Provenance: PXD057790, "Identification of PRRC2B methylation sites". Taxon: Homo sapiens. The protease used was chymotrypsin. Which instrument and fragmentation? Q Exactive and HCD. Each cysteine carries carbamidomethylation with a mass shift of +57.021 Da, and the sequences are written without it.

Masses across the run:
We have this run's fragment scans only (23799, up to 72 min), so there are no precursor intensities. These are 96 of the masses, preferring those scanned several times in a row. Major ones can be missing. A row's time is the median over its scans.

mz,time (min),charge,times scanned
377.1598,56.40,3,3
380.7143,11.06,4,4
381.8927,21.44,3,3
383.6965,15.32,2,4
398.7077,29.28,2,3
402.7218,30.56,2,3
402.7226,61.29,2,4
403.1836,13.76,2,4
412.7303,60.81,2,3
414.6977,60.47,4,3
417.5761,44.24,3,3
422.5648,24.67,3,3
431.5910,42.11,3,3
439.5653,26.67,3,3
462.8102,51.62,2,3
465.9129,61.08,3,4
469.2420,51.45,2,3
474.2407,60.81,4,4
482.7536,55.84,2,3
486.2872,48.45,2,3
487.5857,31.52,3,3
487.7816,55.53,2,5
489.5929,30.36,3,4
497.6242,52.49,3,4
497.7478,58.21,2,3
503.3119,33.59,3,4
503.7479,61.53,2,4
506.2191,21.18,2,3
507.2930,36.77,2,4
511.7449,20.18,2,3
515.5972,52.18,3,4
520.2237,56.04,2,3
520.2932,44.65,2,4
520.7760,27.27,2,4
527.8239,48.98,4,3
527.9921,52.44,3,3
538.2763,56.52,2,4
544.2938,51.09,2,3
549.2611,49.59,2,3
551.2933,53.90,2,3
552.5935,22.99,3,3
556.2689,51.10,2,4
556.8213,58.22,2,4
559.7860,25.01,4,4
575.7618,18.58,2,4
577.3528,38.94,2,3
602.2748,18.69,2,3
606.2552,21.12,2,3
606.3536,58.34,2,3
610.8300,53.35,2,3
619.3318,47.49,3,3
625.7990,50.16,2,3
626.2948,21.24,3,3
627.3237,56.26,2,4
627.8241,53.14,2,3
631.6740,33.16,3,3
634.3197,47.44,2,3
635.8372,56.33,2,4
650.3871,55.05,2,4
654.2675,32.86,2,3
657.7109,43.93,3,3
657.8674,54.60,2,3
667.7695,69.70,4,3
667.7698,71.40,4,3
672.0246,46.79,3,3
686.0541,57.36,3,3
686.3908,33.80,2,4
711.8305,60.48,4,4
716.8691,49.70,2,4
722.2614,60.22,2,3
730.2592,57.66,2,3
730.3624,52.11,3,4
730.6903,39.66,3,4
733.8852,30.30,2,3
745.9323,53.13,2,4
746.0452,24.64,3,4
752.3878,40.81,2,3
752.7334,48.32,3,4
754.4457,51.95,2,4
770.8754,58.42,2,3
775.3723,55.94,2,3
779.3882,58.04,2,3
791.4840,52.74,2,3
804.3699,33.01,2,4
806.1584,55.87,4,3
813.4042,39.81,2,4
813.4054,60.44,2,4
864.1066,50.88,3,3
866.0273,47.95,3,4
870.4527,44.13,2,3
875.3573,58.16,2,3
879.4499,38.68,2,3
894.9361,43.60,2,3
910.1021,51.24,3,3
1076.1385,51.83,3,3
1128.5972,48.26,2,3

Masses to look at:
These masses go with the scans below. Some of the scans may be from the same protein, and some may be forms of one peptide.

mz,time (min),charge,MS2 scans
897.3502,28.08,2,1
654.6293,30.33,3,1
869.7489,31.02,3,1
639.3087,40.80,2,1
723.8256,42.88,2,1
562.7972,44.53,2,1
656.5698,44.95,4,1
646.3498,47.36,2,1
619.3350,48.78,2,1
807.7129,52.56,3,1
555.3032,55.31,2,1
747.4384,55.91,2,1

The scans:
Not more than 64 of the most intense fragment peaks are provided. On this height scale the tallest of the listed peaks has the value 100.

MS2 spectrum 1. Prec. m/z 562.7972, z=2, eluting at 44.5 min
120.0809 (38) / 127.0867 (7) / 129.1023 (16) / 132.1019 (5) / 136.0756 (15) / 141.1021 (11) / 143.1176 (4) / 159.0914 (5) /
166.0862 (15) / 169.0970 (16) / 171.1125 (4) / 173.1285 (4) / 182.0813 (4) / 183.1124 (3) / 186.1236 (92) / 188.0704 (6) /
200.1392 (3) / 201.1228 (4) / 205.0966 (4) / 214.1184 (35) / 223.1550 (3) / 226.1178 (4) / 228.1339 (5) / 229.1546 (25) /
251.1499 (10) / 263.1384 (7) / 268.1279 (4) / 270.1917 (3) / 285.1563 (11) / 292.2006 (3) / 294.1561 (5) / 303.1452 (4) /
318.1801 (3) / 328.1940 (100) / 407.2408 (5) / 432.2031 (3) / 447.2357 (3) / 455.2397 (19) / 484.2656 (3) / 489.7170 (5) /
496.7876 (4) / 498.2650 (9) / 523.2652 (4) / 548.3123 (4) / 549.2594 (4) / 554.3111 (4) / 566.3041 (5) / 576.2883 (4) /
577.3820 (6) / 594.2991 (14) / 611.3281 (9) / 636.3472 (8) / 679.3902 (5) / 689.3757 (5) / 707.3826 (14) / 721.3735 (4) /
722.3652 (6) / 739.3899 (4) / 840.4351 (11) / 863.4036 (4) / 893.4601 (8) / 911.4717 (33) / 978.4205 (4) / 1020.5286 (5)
Annotation:
m/z 205.0966: y1+ +W
m/z 318.1801: y2+ +L
m/z 455.2397: y3+ +H
m/z 554.3111: y4+ +V
m/z 611.3281: y5+ +G
m/z 739.3899: y6+ +Q
m/z 840.4351: y7+ +T
m/z 911.4717: y8+ +A
m/z 214.1184: b2+ +NV
m/z 285.1563: b3+ +A
m/z 722.3652: y6-NH3+
m/z 893.4601: y8-H2O+
m/z 447.2357: y8-H2O++
m/z 268.1279: b3-NH3+
m/z 186.1236: a2+
m/z 294.1561: internal GVH
m/z 407.2408: internal GVHL
m/z 159.0914: imm W
Best hit: NVATQGVHLW
Estimated confidence: almost certain, 99%
Source protein: WD repeat-containing protein 26 (WDR26, Q9H7D7)

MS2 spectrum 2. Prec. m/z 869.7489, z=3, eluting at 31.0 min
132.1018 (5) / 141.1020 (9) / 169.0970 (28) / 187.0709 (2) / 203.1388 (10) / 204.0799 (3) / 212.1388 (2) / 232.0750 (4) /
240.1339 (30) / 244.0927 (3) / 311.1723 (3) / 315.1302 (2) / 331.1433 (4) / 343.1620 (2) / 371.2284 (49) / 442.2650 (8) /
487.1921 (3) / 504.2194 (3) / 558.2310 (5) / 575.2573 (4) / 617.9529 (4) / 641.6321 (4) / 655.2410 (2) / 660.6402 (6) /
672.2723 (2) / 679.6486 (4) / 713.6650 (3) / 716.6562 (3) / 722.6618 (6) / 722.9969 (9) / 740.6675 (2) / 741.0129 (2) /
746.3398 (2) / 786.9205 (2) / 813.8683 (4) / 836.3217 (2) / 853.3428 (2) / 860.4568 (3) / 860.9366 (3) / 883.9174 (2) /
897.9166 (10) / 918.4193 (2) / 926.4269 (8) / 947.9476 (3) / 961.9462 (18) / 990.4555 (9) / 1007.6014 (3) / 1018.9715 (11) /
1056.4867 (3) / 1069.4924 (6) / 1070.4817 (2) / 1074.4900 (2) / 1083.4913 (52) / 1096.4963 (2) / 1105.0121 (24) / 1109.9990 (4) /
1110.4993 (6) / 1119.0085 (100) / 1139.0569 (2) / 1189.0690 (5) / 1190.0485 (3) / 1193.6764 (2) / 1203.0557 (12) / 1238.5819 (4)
Annotation:
m/z 132.1018: y1+ +L
m/z 203.1388: y2+ +A
m/z 371.2284: y4+ +PA
m/z 442.2650: y5+ +A
m/z 1139.0569: y26++
m/z 232.0750: b2+ +CA
m/z 331.1433: b3+ +V
m/z 1056.4867: b10+
m/z 813.8683: b17++
m/z 897.9166: b19++ +PA
m/z 926.4269: b20++ +G
m/z 961.9462: b21++ +A
m/z 990.4555: b22++ +G
m/z 1018.9715: b23++ +G
m/z 1083.4913: b24++ +E
m/z 1119.0085: b25++ +A
m/z 1203.0557: b27++ +PA
m/z 1238.5819: b28++ +A
m/z 1074.4900: b24-H2O++
m/z 1109.9990: b25-H2O++
m/z 1110.4993: b25-NH3++
m/z 204.0799: a2+
m/z 141.1020: internal PA-CO
m/z 169.0970: internal PA
m/z 187.0709: internal EG
m/z 240.1339: internal APA
m/z 244.0927: internal EGG
m/z 311.1723: internal APAA
m/z 315.1302: internal AEGG
Best hit: CAVSGPRQAEGGERGGGPAGAGGEAPAAL
Estimated confidence: highly likely, 90%
Source protein: Exosome complex component MTR3 (EXOSC6, Q5RKV6)

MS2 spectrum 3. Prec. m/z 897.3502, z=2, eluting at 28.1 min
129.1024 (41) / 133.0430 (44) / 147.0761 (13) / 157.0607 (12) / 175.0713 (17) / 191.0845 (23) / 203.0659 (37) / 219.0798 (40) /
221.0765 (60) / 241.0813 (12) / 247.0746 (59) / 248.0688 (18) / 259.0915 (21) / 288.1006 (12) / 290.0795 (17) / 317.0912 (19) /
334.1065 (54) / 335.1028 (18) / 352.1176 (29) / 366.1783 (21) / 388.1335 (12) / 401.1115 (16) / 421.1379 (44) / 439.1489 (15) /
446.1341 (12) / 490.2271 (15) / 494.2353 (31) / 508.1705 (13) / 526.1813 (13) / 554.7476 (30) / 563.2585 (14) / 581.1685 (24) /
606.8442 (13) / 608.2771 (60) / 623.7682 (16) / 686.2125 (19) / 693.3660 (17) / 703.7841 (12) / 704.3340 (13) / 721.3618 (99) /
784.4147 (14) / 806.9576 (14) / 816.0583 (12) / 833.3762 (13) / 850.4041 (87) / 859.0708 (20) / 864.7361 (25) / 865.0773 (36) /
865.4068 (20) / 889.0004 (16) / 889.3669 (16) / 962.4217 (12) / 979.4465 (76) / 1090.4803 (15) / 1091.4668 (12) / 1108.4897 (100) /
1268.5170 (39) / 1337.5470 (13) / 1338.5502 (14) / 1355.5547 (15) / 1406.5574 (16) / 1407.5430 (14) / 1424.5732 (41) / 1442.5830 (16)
Annotation:
m/z 221.0765: y2+ +DS
m/z 352.1176: y3+ +M
m/z 439.1489: y4+ +S
m/z 526.1813: y5+ +S
m/z 686.2125: y6+ +C
m/z 366.1783: b3+ +IDH
m/z 494.2353: b4+ +Q
m/z 608.2771: b5+ +N
m/z 721.3618: b6+ +I
m/z 850.4041: b7+ +E
m/z 979.4465: b8+ +E
m/z 490.2271: b8++
m/z 1108.4897: b9+ +E
m/z 554.7476: b9++
m/z 1268.5170: b10+ +C
m/z 1355.5547: b11+ +S
m/z 1442.5830: b12+ +S
m/z 203.0659: y2-H2O+
m/z 334.1065: y3-H2O+
m/z 421.1379: y4-H2O+
m/z 508.1705: y5-H2O+
m/z 704.3340: b6-NH3+
m/z 833.3762: b7-NH3+
m/z 962.4217: b8-NH3+
m/z 1090.4803: b9-H2O+
m/z 1091.4668: b9-NH3+
m/z 1337.5470: b11-H2O+
m/z 1424.5732: b12-H2O+
m/z 693.3660: a6+
m/z 147.0761: internal SS-CO
m/z 157.0607: internal SS-H2O
m/z 175.0713: internal SS
m/z 191.0845: internal SM-CO
m/z 219.0798: internal SM
m/z 241.0813: internal EE-H2O
m/z 247.0746: internal MD
m/z 248.0688: internal CS
m/z 259.0915: internal EE
m/z 290.0795: internal EC
m/z 317.0912: internal CSS-H2O
m/z 335.1028: internal CSS
m/z 388.1335: internal EEE
m/z 133.0430: imm C(cam)
m/z 1338.5502: b11-H2O+ iso1
Best hit: IDHQNIEEECSSMDS
Estimated confidence: almost certain, 99%
Source protein: WD repeat-containing protein 26 (WDR26, Q9H7D7)

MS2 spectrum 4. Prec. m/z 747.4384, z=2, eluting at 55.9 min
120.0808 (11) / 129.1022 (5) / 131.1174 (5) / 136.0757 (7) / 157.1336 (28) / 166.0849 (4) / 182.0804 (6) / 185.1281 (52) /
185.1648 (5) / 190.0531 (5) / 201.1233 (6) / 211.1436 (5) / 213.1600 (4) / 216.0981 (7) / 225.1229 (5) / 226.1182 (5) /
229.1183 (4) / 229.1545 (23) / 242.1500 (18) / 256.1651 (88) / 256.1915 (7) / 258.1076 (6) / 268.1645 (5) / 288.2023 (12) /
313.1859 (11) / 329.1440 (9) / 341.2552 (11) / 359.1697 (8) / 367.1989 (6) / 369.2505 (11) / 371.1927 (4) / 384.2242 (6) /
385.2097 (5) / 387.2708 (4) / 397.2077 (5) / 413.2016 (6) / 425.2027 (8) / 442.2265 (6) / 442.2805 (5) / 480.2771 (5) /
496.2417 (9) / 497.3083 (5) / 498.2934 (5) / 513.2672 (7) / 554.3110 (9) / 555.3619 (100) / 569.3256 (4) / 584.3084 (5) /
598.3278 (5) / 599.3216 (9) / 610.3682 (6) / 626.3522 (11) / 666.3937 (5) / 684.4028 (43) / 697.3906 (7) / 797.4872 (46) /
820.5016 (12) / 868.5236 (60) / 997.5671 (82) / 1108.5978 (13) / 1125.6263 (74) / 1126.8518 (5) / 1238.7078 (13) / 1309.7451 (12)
Annotation:
m/z 288.2023: y2+ +RL
m/z 387.2708: y3+ +V
m/z 555.3619: y5+ +PA
m/z 684.4028: y6+ +E
m/z 797.4872: y7+ +L
m/z 868.5236: y8+ +A
m/z 997.5671: y9+ +E
m/z 1125.6263: y10+ +Q
m/z 1238.7078: y11+ +L
m/z 1309.7451: y12+ +A
m/z 185.1281: b2+ +AL
m/z 256.1651: b3+ +A
m/z 369.2505: b4+ +L
m/z 497.3083: b5+ +Q
m/z 626.3522: b6+ +E
m/z 697.3906: b7+ +A
m/z 666.3937: y6-H2O+
m/z 1108.5978: y10-NH3+
m/z 554.3110: y10-H2O++
m/z 480.2771: b5-NH3+
m/z 157.1336: a2+
m/z 341.2552: a4+
m/z 242.1500: internal LQ
m/z 258.1076: internal QE
m/z 268.1645: internal PAV
m/z 313.1859: internal ALQ
m/z 329.1440: internal QEA
m/z 371.1927: internal LQE
m/z 397.2077: internal EPAV
m/z 442.2265: internal ALQE
Best hit: ALALQEALEPAVRL
Estimated confidence: almost certain, 99%
Source protein: Exosome complex component MTR3 (EXOSC6, Q5RKV6)

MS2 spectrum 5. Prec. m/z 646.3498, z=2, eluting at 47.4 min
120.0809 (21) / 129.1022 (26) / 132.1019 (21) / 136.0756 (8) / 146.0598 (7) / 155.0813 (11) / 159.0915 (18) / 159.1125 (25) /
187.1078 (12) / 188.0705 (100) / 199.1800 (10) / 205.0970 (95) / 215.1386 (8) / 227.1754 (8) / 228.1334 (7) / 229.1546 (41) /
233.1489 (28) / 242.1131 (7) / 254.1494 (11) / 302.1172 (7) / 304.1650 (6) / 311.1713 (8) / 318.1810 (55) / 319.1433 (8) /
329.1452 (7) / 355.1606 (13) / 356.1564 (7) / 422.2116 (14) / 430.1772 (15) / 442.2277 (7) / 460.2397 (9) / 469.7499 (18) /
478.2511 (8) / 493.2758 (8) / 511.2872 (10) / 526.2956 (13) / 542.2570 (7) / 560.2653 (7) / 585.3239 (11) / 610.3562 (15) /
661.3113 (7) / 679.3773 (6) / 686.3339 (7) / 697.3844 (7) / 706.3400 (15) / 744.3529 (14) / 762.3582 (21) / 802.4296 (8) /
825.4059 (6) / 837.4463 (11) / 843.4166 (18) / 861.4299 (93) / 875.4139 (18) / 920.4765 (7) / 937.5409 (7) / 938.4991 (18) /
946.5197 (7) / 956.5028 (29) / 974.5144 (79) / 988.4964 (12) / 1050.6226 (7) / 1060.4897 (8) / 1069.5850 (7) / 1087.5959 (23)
Annotation:
m/z 205.0970: y1+ +W
m/z 318.1810: y2+ +I
m/z 560.2653: b6+
m/z 661.3113: b7+ +T
m/z 762.3582: b8+ +T
m/z 861.4299: b9+ +V
m/z 974.5144: b10+ +I
m/z 1087.5959: b11+ +I
m/z 155.0813: b2-H2O+
m/z 542.2570: b6-H2O+
m/z 744.3529: b8-H2O+
m/z 843.4166: b9-H2O+
m/z 422.2116: b9-H2O++
m/z 956.5028: b10-H2O+
m/z 1069.5850: b11-H2O+
m/z 946.5197: a10+
m/z 199.1800: internal II-CO
m/z 227.1754: internal II
m/z 159.0915: imm W
Best hit: ATGSKDTTVIIW
Estimated confidence: almost certain, 98%
Source protein: WD repeat-containing protein 26 (WDR26, Q9H7D7)

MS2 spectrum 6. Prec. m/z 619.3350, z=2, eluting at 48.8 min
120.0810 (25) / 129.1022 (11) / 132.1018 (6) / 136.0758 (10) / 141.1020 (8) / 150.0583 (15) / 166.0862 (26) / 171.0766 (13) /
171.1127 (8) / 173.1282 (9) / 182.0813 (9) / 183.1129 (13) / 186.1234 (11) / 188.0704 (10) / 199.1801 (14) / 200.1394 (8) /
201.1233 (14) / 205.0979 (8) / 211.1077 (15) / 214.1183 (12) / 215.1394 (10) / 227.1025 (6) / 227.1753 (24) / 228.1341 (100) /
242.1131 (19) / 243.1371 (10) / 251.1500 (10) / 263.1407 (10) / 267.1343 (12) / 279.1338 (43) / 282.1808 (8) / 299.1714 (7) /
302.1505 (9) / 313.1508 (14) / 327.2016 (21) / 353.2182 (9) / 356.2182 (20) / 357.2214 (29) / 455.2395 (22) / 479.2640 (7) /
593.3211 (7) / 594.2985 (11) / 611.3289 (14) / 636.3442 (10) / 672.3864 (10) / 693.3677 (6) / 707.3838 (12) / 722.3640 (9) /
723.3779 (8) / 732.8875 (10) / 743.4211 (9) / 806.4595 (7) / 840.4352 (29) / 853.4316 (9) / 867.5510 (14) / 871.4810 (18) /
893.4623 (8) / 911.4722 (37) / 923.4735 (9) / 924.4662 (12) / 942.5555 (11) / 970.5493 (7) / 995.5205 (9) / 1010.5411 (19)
Against scan 1, the neutral mass is about 113.08 Da heavier. Recurring here: that scan's y1+, y3+, y5+, y7+ and y8+. Moved by the same mass: scan 1's b2+ to 327.2016 (b3+ here).
Annotation:
m/z 205.0979: y1+ +W
m/z 455.2395: y3+ +HL
m/z 611.3289: y5+ +GV
m/z 840.4352: y7+ +TQ
m/z 911.4722: y8+ +A
m/z 1010.5411: y9+ +V
m/z 228.1341: b2+ +LN
m/z 327.2016: b3+ +V
m/z 722.3640: y6-NH3+
m/z 893.4623: y8-H2O+
m/z 211.1077: b2-NH3+
m/z 200.1394: a2+
Best hit: LNVATQGVHLW
Estimated confidence: almost certain, 99%
Source protein: WD repeat-containing protein 26 (WDR26, Q9H7D7)

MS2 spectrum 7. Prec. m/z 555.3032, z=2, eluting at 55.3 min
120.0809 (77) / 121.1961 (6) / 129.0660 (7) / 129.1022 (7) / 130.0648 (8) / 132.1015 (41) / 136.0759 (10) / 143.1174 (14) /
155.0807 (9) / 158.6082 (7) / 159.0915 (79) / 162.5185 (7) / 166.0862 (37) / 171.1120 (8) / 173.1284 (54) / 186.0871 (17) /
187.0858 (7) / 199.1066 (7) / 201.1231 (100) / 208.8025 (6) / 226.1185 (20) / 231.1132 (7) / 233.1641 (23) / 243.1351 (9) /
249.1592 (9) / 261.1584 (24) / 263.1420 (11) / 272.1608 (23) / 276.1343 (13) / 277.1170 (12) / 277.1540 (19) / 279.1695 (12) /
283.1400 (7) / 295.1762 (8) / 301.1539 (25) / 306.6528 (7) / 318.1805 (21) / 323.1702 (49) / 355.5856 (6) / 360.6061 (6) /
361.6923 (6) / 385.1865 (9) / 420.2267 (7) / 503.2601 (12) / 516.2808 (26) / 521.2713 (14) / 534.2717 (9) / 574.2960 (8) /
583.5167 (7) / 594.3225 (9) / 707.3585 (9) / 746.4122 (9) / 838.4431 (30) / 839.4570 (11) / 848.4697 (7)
Annotation:
m/z 132.1015: y1+ +L
m/z 318.1805: y2+ +W
m/z 516.2808: y4+ +PT
m/z 838.4431: y8+
m/z 201.1231: b2+ +SL
m/z 272.1608: b3+ +A
m/z 594.3225: b7+
m/z 173.1284: a2+
m/z 226.1185: internal APG
m/z 323.1702: internal APGP
m/z 385.1865: internal PTW
m/z 420.2267: internal PGPAP
m/z 521.2713: internal PGPAPT
m/z 159.0915: imm W
Best hit: SLAPGPAPTWL
Estimated confidence: highly likely, 90%
Source protein: Exosome complex component MTR3 (EXOSC6, Q5RKV6)

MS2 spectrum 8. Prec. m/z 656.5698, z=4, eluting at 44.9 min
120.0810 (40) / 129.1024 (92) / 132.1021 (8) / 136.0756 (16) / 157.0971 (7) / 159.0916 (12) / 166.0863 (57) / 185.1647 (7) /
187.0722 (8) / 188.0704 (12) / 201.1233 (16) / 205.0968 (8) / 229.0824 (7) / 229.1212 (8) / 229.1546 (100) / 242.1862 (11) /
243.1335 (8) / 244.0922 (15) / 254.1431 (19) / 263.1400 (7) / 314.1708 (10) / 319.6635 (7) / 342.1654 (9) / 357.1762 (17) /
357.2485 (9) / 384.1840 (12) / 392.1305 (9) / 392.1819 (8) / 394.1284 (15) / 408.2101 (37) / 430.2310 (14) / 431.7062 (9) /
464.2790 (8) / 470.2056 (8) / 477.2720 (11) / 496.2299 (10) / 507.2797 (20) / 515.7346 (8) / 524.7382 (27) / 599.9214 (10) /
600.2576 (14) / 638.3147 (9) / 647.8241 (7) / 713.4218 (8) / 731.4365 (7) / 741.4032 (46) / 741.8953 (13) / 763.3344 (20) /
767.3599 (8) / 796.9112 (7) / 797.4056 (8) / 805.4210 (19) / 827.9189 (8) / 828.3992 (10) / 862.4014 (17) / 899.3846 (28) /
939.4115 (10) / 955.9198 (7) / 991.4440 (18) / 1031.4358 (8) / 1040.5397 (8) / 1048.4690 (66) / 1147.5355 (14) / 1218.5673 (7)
Annotation:
m/z 132.1021: y1+ +L
m/z 229.1546: y2+ +P
m/z 357.2485: y3+ +K
m/z 713.4218: y6+ +NEL
m/z 408.2101: b3+ +RNH
m/z 507.2797: b4+ +V
m/z 254.1431: b4++
m/z 638.3147: b5+ +M
m/z 319.6635: b5++
m/z 767.3599: b6+ +E
m/z 384.1840: b6++
m/z 939.4115: b8+ +GD
m/z 470.2056: b8++
m/z 899.3846: b15++
m/z 599.9214: b15+++
m/z 955.9198: b16++ +L
m/z 357.1762: internal LNE
m/z 159.0916: imm W
m/z 600.2576: b15+++ iso1
Best hit: RNHVMEGDWDKAENDLNELKPL
Estimated confidence: highly likely, 90%
Source protein: WD repeat-containing protein 26 (WDR26, Q9H7D7)

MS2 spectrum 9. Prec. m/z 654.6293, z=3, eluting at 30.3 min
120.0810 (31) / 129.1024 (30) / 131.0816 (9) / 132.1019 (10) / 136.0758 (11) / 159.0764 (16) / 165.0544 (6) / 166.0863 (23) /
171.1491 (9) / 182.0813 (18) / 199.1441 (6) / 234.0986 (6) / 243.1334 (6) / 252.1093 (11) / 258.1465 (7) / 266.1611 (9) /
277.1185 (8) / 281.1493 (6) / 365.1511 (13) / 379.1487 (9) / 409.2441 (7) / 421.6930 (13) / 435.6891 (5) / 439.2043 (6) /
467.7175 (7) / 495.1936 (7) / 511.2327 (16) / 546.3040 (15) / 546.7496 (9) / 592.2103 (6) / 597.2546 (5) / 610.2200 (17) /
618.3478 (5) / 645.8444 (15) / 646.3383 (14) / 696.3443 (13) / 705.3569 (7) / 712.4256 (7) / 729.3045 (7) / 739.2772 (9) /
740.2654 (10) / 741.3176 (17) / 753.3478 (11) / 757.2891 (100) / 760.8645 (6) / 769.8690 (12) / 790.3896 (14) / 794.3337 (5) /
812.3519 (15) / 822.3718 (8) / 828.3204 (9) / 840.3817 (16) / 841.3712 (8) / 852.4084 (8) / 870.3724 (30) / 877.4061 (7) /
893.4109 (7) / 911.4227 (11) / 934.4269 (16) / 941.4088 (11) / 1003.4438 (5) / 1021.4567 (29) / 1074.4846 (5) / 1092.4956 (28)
Annotation:
m/z 182.0813: y1+ +Y
m/z 281.1493: y2+ +V
m/z 409.2441: y3+ +K
m/z 546.3040: y4+ +H
m/z 877.4061: y7+ +SED
m/z 439.2043: y7++
m/z 934.4269: y8+ +G
m/z 467.7175: y8++
m/z 1021.4567: y9+ +S
m/z 511.2327: y9++
m/z 1092.4956: y10+ +A
m/z 546.7496: y10++
m/z 252.1093: b3+ +GGH
m/z 495.1936: b5+ +NE
m/z 610.2200: b6+ +D
m/z 757.2891: b7+ +F
m/z 379.1487: b7++
m/z 870.3724: b8+ +I
m/z 435.6891: b8++
m/z 941.4088: b9+ +A
m/z 841.3712: b16++
m/z 1003.4438: y9-H2O+
m/z 1074.4846: y10-H2O+
m/z 234.0986: b3-H2O+
m/z 592.2103: b6-H2O+
m/z 739.2772: b7-H2O+
m/z 740.2654: b7-NH3+
m/z 131.0816: internal AS-CO
m/z 159.0764: internal AS
m/z 266.1611: internal HK
m/z 120.0810: imm F
m/z 136.0758: imm Y
Best hit: GGHNEDFIASGSEDHKVY
Estimated confidence: highly likely, 90%
Source protein: WD repeat-containing protein 26 (WDR26, Q9H7D7)

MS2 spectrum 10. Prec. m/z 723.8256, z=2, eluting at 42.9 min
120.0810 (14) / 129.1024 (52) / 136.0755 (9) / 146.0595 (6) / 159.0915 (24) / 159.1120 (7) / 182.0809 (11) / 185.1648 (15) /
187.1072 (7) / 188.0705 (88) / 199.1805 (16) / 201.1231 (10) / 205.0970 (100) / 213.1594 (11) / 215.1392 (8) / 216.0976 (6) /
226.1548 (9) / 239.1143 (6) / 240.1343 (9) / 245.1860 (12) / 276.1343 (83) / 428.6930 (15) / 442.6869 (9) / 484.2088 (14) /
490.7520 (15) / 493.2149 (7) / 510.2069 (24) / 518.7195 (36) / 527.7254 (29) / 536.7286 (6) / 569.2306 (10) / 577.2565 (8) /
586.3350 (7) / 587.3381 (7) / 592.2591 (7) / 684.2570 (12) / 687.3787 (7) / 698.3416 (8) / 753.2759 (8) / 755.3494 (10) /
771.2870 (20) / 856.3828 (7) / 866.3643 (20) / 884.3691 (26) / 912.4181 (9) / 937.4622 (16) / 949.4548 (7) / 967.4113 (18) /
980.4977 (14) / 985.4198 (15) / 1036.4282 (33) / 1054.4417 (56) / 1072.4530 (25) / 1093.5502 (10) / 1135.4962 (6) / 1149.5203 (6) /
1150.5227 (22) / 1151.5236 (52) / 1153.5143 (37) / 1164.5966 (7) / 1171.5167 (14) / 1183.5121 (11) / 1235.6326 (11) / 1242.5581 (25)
Annotation:
m/z 205.0970: y1+ +W
m/z 276.1343: y2+ +A
m/z 216.0976: b2+ +SQ
m/z 569.2306: b5+ +SHE
m/z 684.2570: b6+ +D
m/z 771.2870: b7+ +S
m/z 884.3691: b8+ +L
m/z 442.6869: b8++
m/z 985.4198: b9+ +T
m/z 493.2149: b9++
m/z 1072.4530: b10+ +S
m/z 536.7286: b10++
m/z 1171.5167: b11+ +V
m/z 1242.5581: b12+ +A
m/z 753.2759: b7-H2O+
m/z 866.3643: b8-H2O+
m/z 967.4113: b9-H2O+
m/z 484.2088: b9-H2O++
m/z 1054.4417: b10-H2O+
m/z 527.7254: b10-H2O++
m/z 1153.5143: b11-H2O+
m/z 577.2565: b11-H2O++
m/z 856.3828: a8+
m/z 159.1120: internal SV-CO
m/z 187.1072: internal SV
m/z 201.1231: internal SL
m/z 215.1392: internal LT
m/z 159.0915: imm W
Best hit: SQSHEDSLTSVAW
Estimated confidence: almost certain, 99%
Source protein: WD repeat-containing protein 26 (WDR26, Q9H7D7)

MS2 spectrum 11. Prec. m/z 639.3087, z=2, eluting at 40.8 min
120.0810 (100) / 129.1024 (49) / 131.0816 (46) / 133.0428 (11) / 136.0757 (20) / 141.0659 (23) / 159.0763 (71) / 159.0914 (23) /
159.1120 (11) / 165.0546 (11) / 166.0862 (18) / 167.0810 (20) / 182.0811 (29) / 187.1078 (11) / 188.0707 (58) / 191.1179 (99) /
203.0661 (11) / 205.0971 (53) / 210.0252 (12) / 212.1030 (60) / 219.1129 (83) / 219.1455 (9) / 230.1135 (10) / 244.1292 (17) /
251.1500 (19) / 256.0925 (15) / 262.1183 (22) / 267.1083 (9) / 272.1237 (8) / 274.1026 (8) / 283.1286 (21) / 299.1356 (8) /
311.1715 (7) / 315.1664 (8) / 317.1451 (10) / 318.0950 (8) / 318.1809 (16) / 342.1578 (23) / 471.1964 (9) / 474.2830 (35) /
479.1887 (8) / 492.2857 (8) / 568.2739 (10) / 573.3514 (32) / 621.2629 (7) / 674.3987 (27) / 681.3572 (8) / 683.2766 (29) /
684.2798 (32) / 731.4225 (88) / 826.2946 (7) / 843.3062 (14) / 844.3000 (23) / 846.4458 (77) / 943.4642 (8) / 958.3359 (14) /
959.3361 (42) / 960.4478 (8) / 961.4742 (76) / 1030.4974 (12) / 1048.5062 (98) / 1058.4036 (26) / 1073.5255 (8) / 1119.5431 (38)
Annotation:
m/z 205.0971: y1+ +W
m/z 318.1809: y2+ +I
m/z 474.2830: y3+ +R
m/z 573.3514: y4+ +V
m/z 674.3987: y5+ +T
m/z 731.4225: y6+ +G
m/z 846.4458: y7+ +D
m/z 961.4742: y8+ +D
m/z 1048.5062: y9+ +S
m/z 1119.5431: y10+ +A
m/z 159.0763: b2+ +AS
m/z 230.1135: b3+ +A
m/z 317.1451: b4+ +S
m/z 1073.5255: b11+
m/z 943.4642: y8-H2O+
m/z 1030.4974: y9-H2O+
m/z 141.0659: b2-H2O+
m/z 212.1030: b3-H2O+
m/z 299.1356: b4-H2O+
m/z 131.0816: a2+
m/z 203.0661: internal SD
m/z 256.0925: internal ASD-H2O
m/z 274.1026: internal ASD
m/z 318.0950: internal SDD
m/z 159.0914: imm W
Best hit: ASASDDGTVRIW
Estimated confidence: almost certain, 99%
Source protein: WD repeat-containing protein 26 (WDR26, Q9H7D7)

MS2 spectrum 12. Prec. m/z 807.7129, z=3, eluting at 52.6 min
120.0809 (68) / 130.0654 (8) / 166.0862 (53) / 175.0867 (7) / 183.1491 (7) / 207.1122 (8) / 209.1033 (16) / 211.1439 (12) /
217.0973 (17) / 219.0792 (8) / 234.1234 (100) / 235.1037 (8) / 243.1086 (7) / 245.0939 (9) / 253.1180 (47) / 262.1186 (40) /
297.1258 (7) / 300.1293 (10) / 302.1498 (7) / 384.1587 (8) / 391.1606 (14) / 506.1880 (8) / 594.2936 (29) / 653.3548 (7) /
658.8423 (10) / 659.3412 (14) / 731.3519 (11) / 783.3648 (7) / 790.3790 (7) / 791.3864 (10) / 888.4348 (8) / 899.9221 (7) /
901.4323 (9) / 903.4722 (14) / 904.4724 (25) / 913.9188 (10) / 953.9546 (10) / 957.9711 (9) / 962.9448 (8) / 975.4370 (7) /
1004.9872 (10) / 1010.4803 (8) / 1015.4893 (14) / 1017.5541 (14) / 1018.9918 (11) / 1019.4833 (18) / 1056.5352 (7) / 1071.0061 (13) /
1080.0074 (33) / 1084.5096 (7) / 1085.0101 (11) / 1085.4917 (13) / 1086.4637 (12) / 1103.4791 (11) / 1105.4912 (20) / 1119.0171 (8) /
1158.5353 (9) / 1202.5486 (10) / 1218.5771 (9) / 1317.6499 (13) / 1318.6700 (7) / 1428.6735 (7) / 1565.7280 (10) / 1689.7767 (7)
Annotation:
m/z 166.0862: y1+ +F
m/z 253.1180: y2+ +S
m/z 384.1587: y3+ +M
m/z 594.2936: y5+ +PI
m/z 731.3519: y6+ +H
m/z 1103.4791: y9+ +QED
m/z 1202.5486: y10+ +V
m/z 901.4323: y15++
m/z 957.9711: y16++ +L
m/z 1015.4893: y17++ +D
m/z 1080.0074: y18++ +E
m/z 262.1186: b2+ +NF
m/z 391.1606: b3+ +E
m/z 506.1880: b4+ +D
m/z 1105.4912: b9+
m/z 1218.5771: b10+ +I
m/z 1317.6499: b11+ +V
m/z 1689.7767: b14+ +QED
m/z 913.9188: b15++ +H
m/z 1018.9918: b17++ +PI
m/z 1084.5096: b18++ +M
m/z 235.1037: y2-H2O+
m/z 1086.4637: y9-NH3+
m/z 1071.0061: y18-H2O++
m/z 245.0939: b2-NH3+
m/z 1428.6735: b12-NH3+
m/z 1010.4803: b17-NH3++
m/z 1119.0171: b19-H2O++
m/z 234.1234: a2+
m/z 183.1491: internal PI-CO
m/z 211.1439: internal PI
m/z 219.0792: internal MS
m/z 120.0809: imm F
m/z 1085.0101: b18++ iso1
Best hit: NFEDLTDRNIVQEDHPIMSF isolated at M+1
Estimated confidence: almost certain, 99%
Source protein: WD repeat-containing protein 26 (WDR26, Q9H7D7)

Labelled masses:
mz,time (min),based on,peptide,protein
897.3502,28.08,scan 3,IDHQNIEEECSSMDS,WDR26
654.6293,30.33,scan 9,GGHNEDFIASGSEDHKVY,WDR26
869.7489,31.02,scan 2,CAVSGPRQAEGGERGGGPAGAGGEAPAAL,EXOSC6
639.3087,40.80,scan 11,ASASDDGTVRIW,WDR26
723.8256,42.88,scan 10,SQSHEDSLTSVAW,WDR26
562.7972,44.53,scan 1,NVATQGVHLW,WDR26
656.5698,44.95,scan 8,RNHVMEGDWDKAENDLNELKPL,WDR26
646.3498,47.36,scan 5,ATGSKDTTVIIW,WDR26
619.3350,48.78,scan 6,LNVATQGVHLW,WDR26
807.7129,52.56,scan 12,NFEDLTDRNIVQEDHPIMSF isolated at M+1,WDR26
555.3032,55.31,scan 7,SLAPGPAPTWL,EXOSC6
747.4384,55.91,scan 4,ALALQEALEPAVRL,EXOSC6

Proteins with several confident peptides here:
- Scans 1, 3, 5, 6, 8, 9, 10, 11 and 12: 9 peptides of WD repeat-containing protein 26 (WDR26, Q9H7D7). These scans cover residues 164-185, 371-382, 442-454, 513-532, 543-553, 579-596, 630-641 and 647-661 of its 661 residues.
- Scans 2, 4 and 7: 3 peptides of Exosome complex component MTR3 (EXOSC6, Q5RKV6). These scans cover residues 64-92, 123-136 and 186-196 of its 272 residues.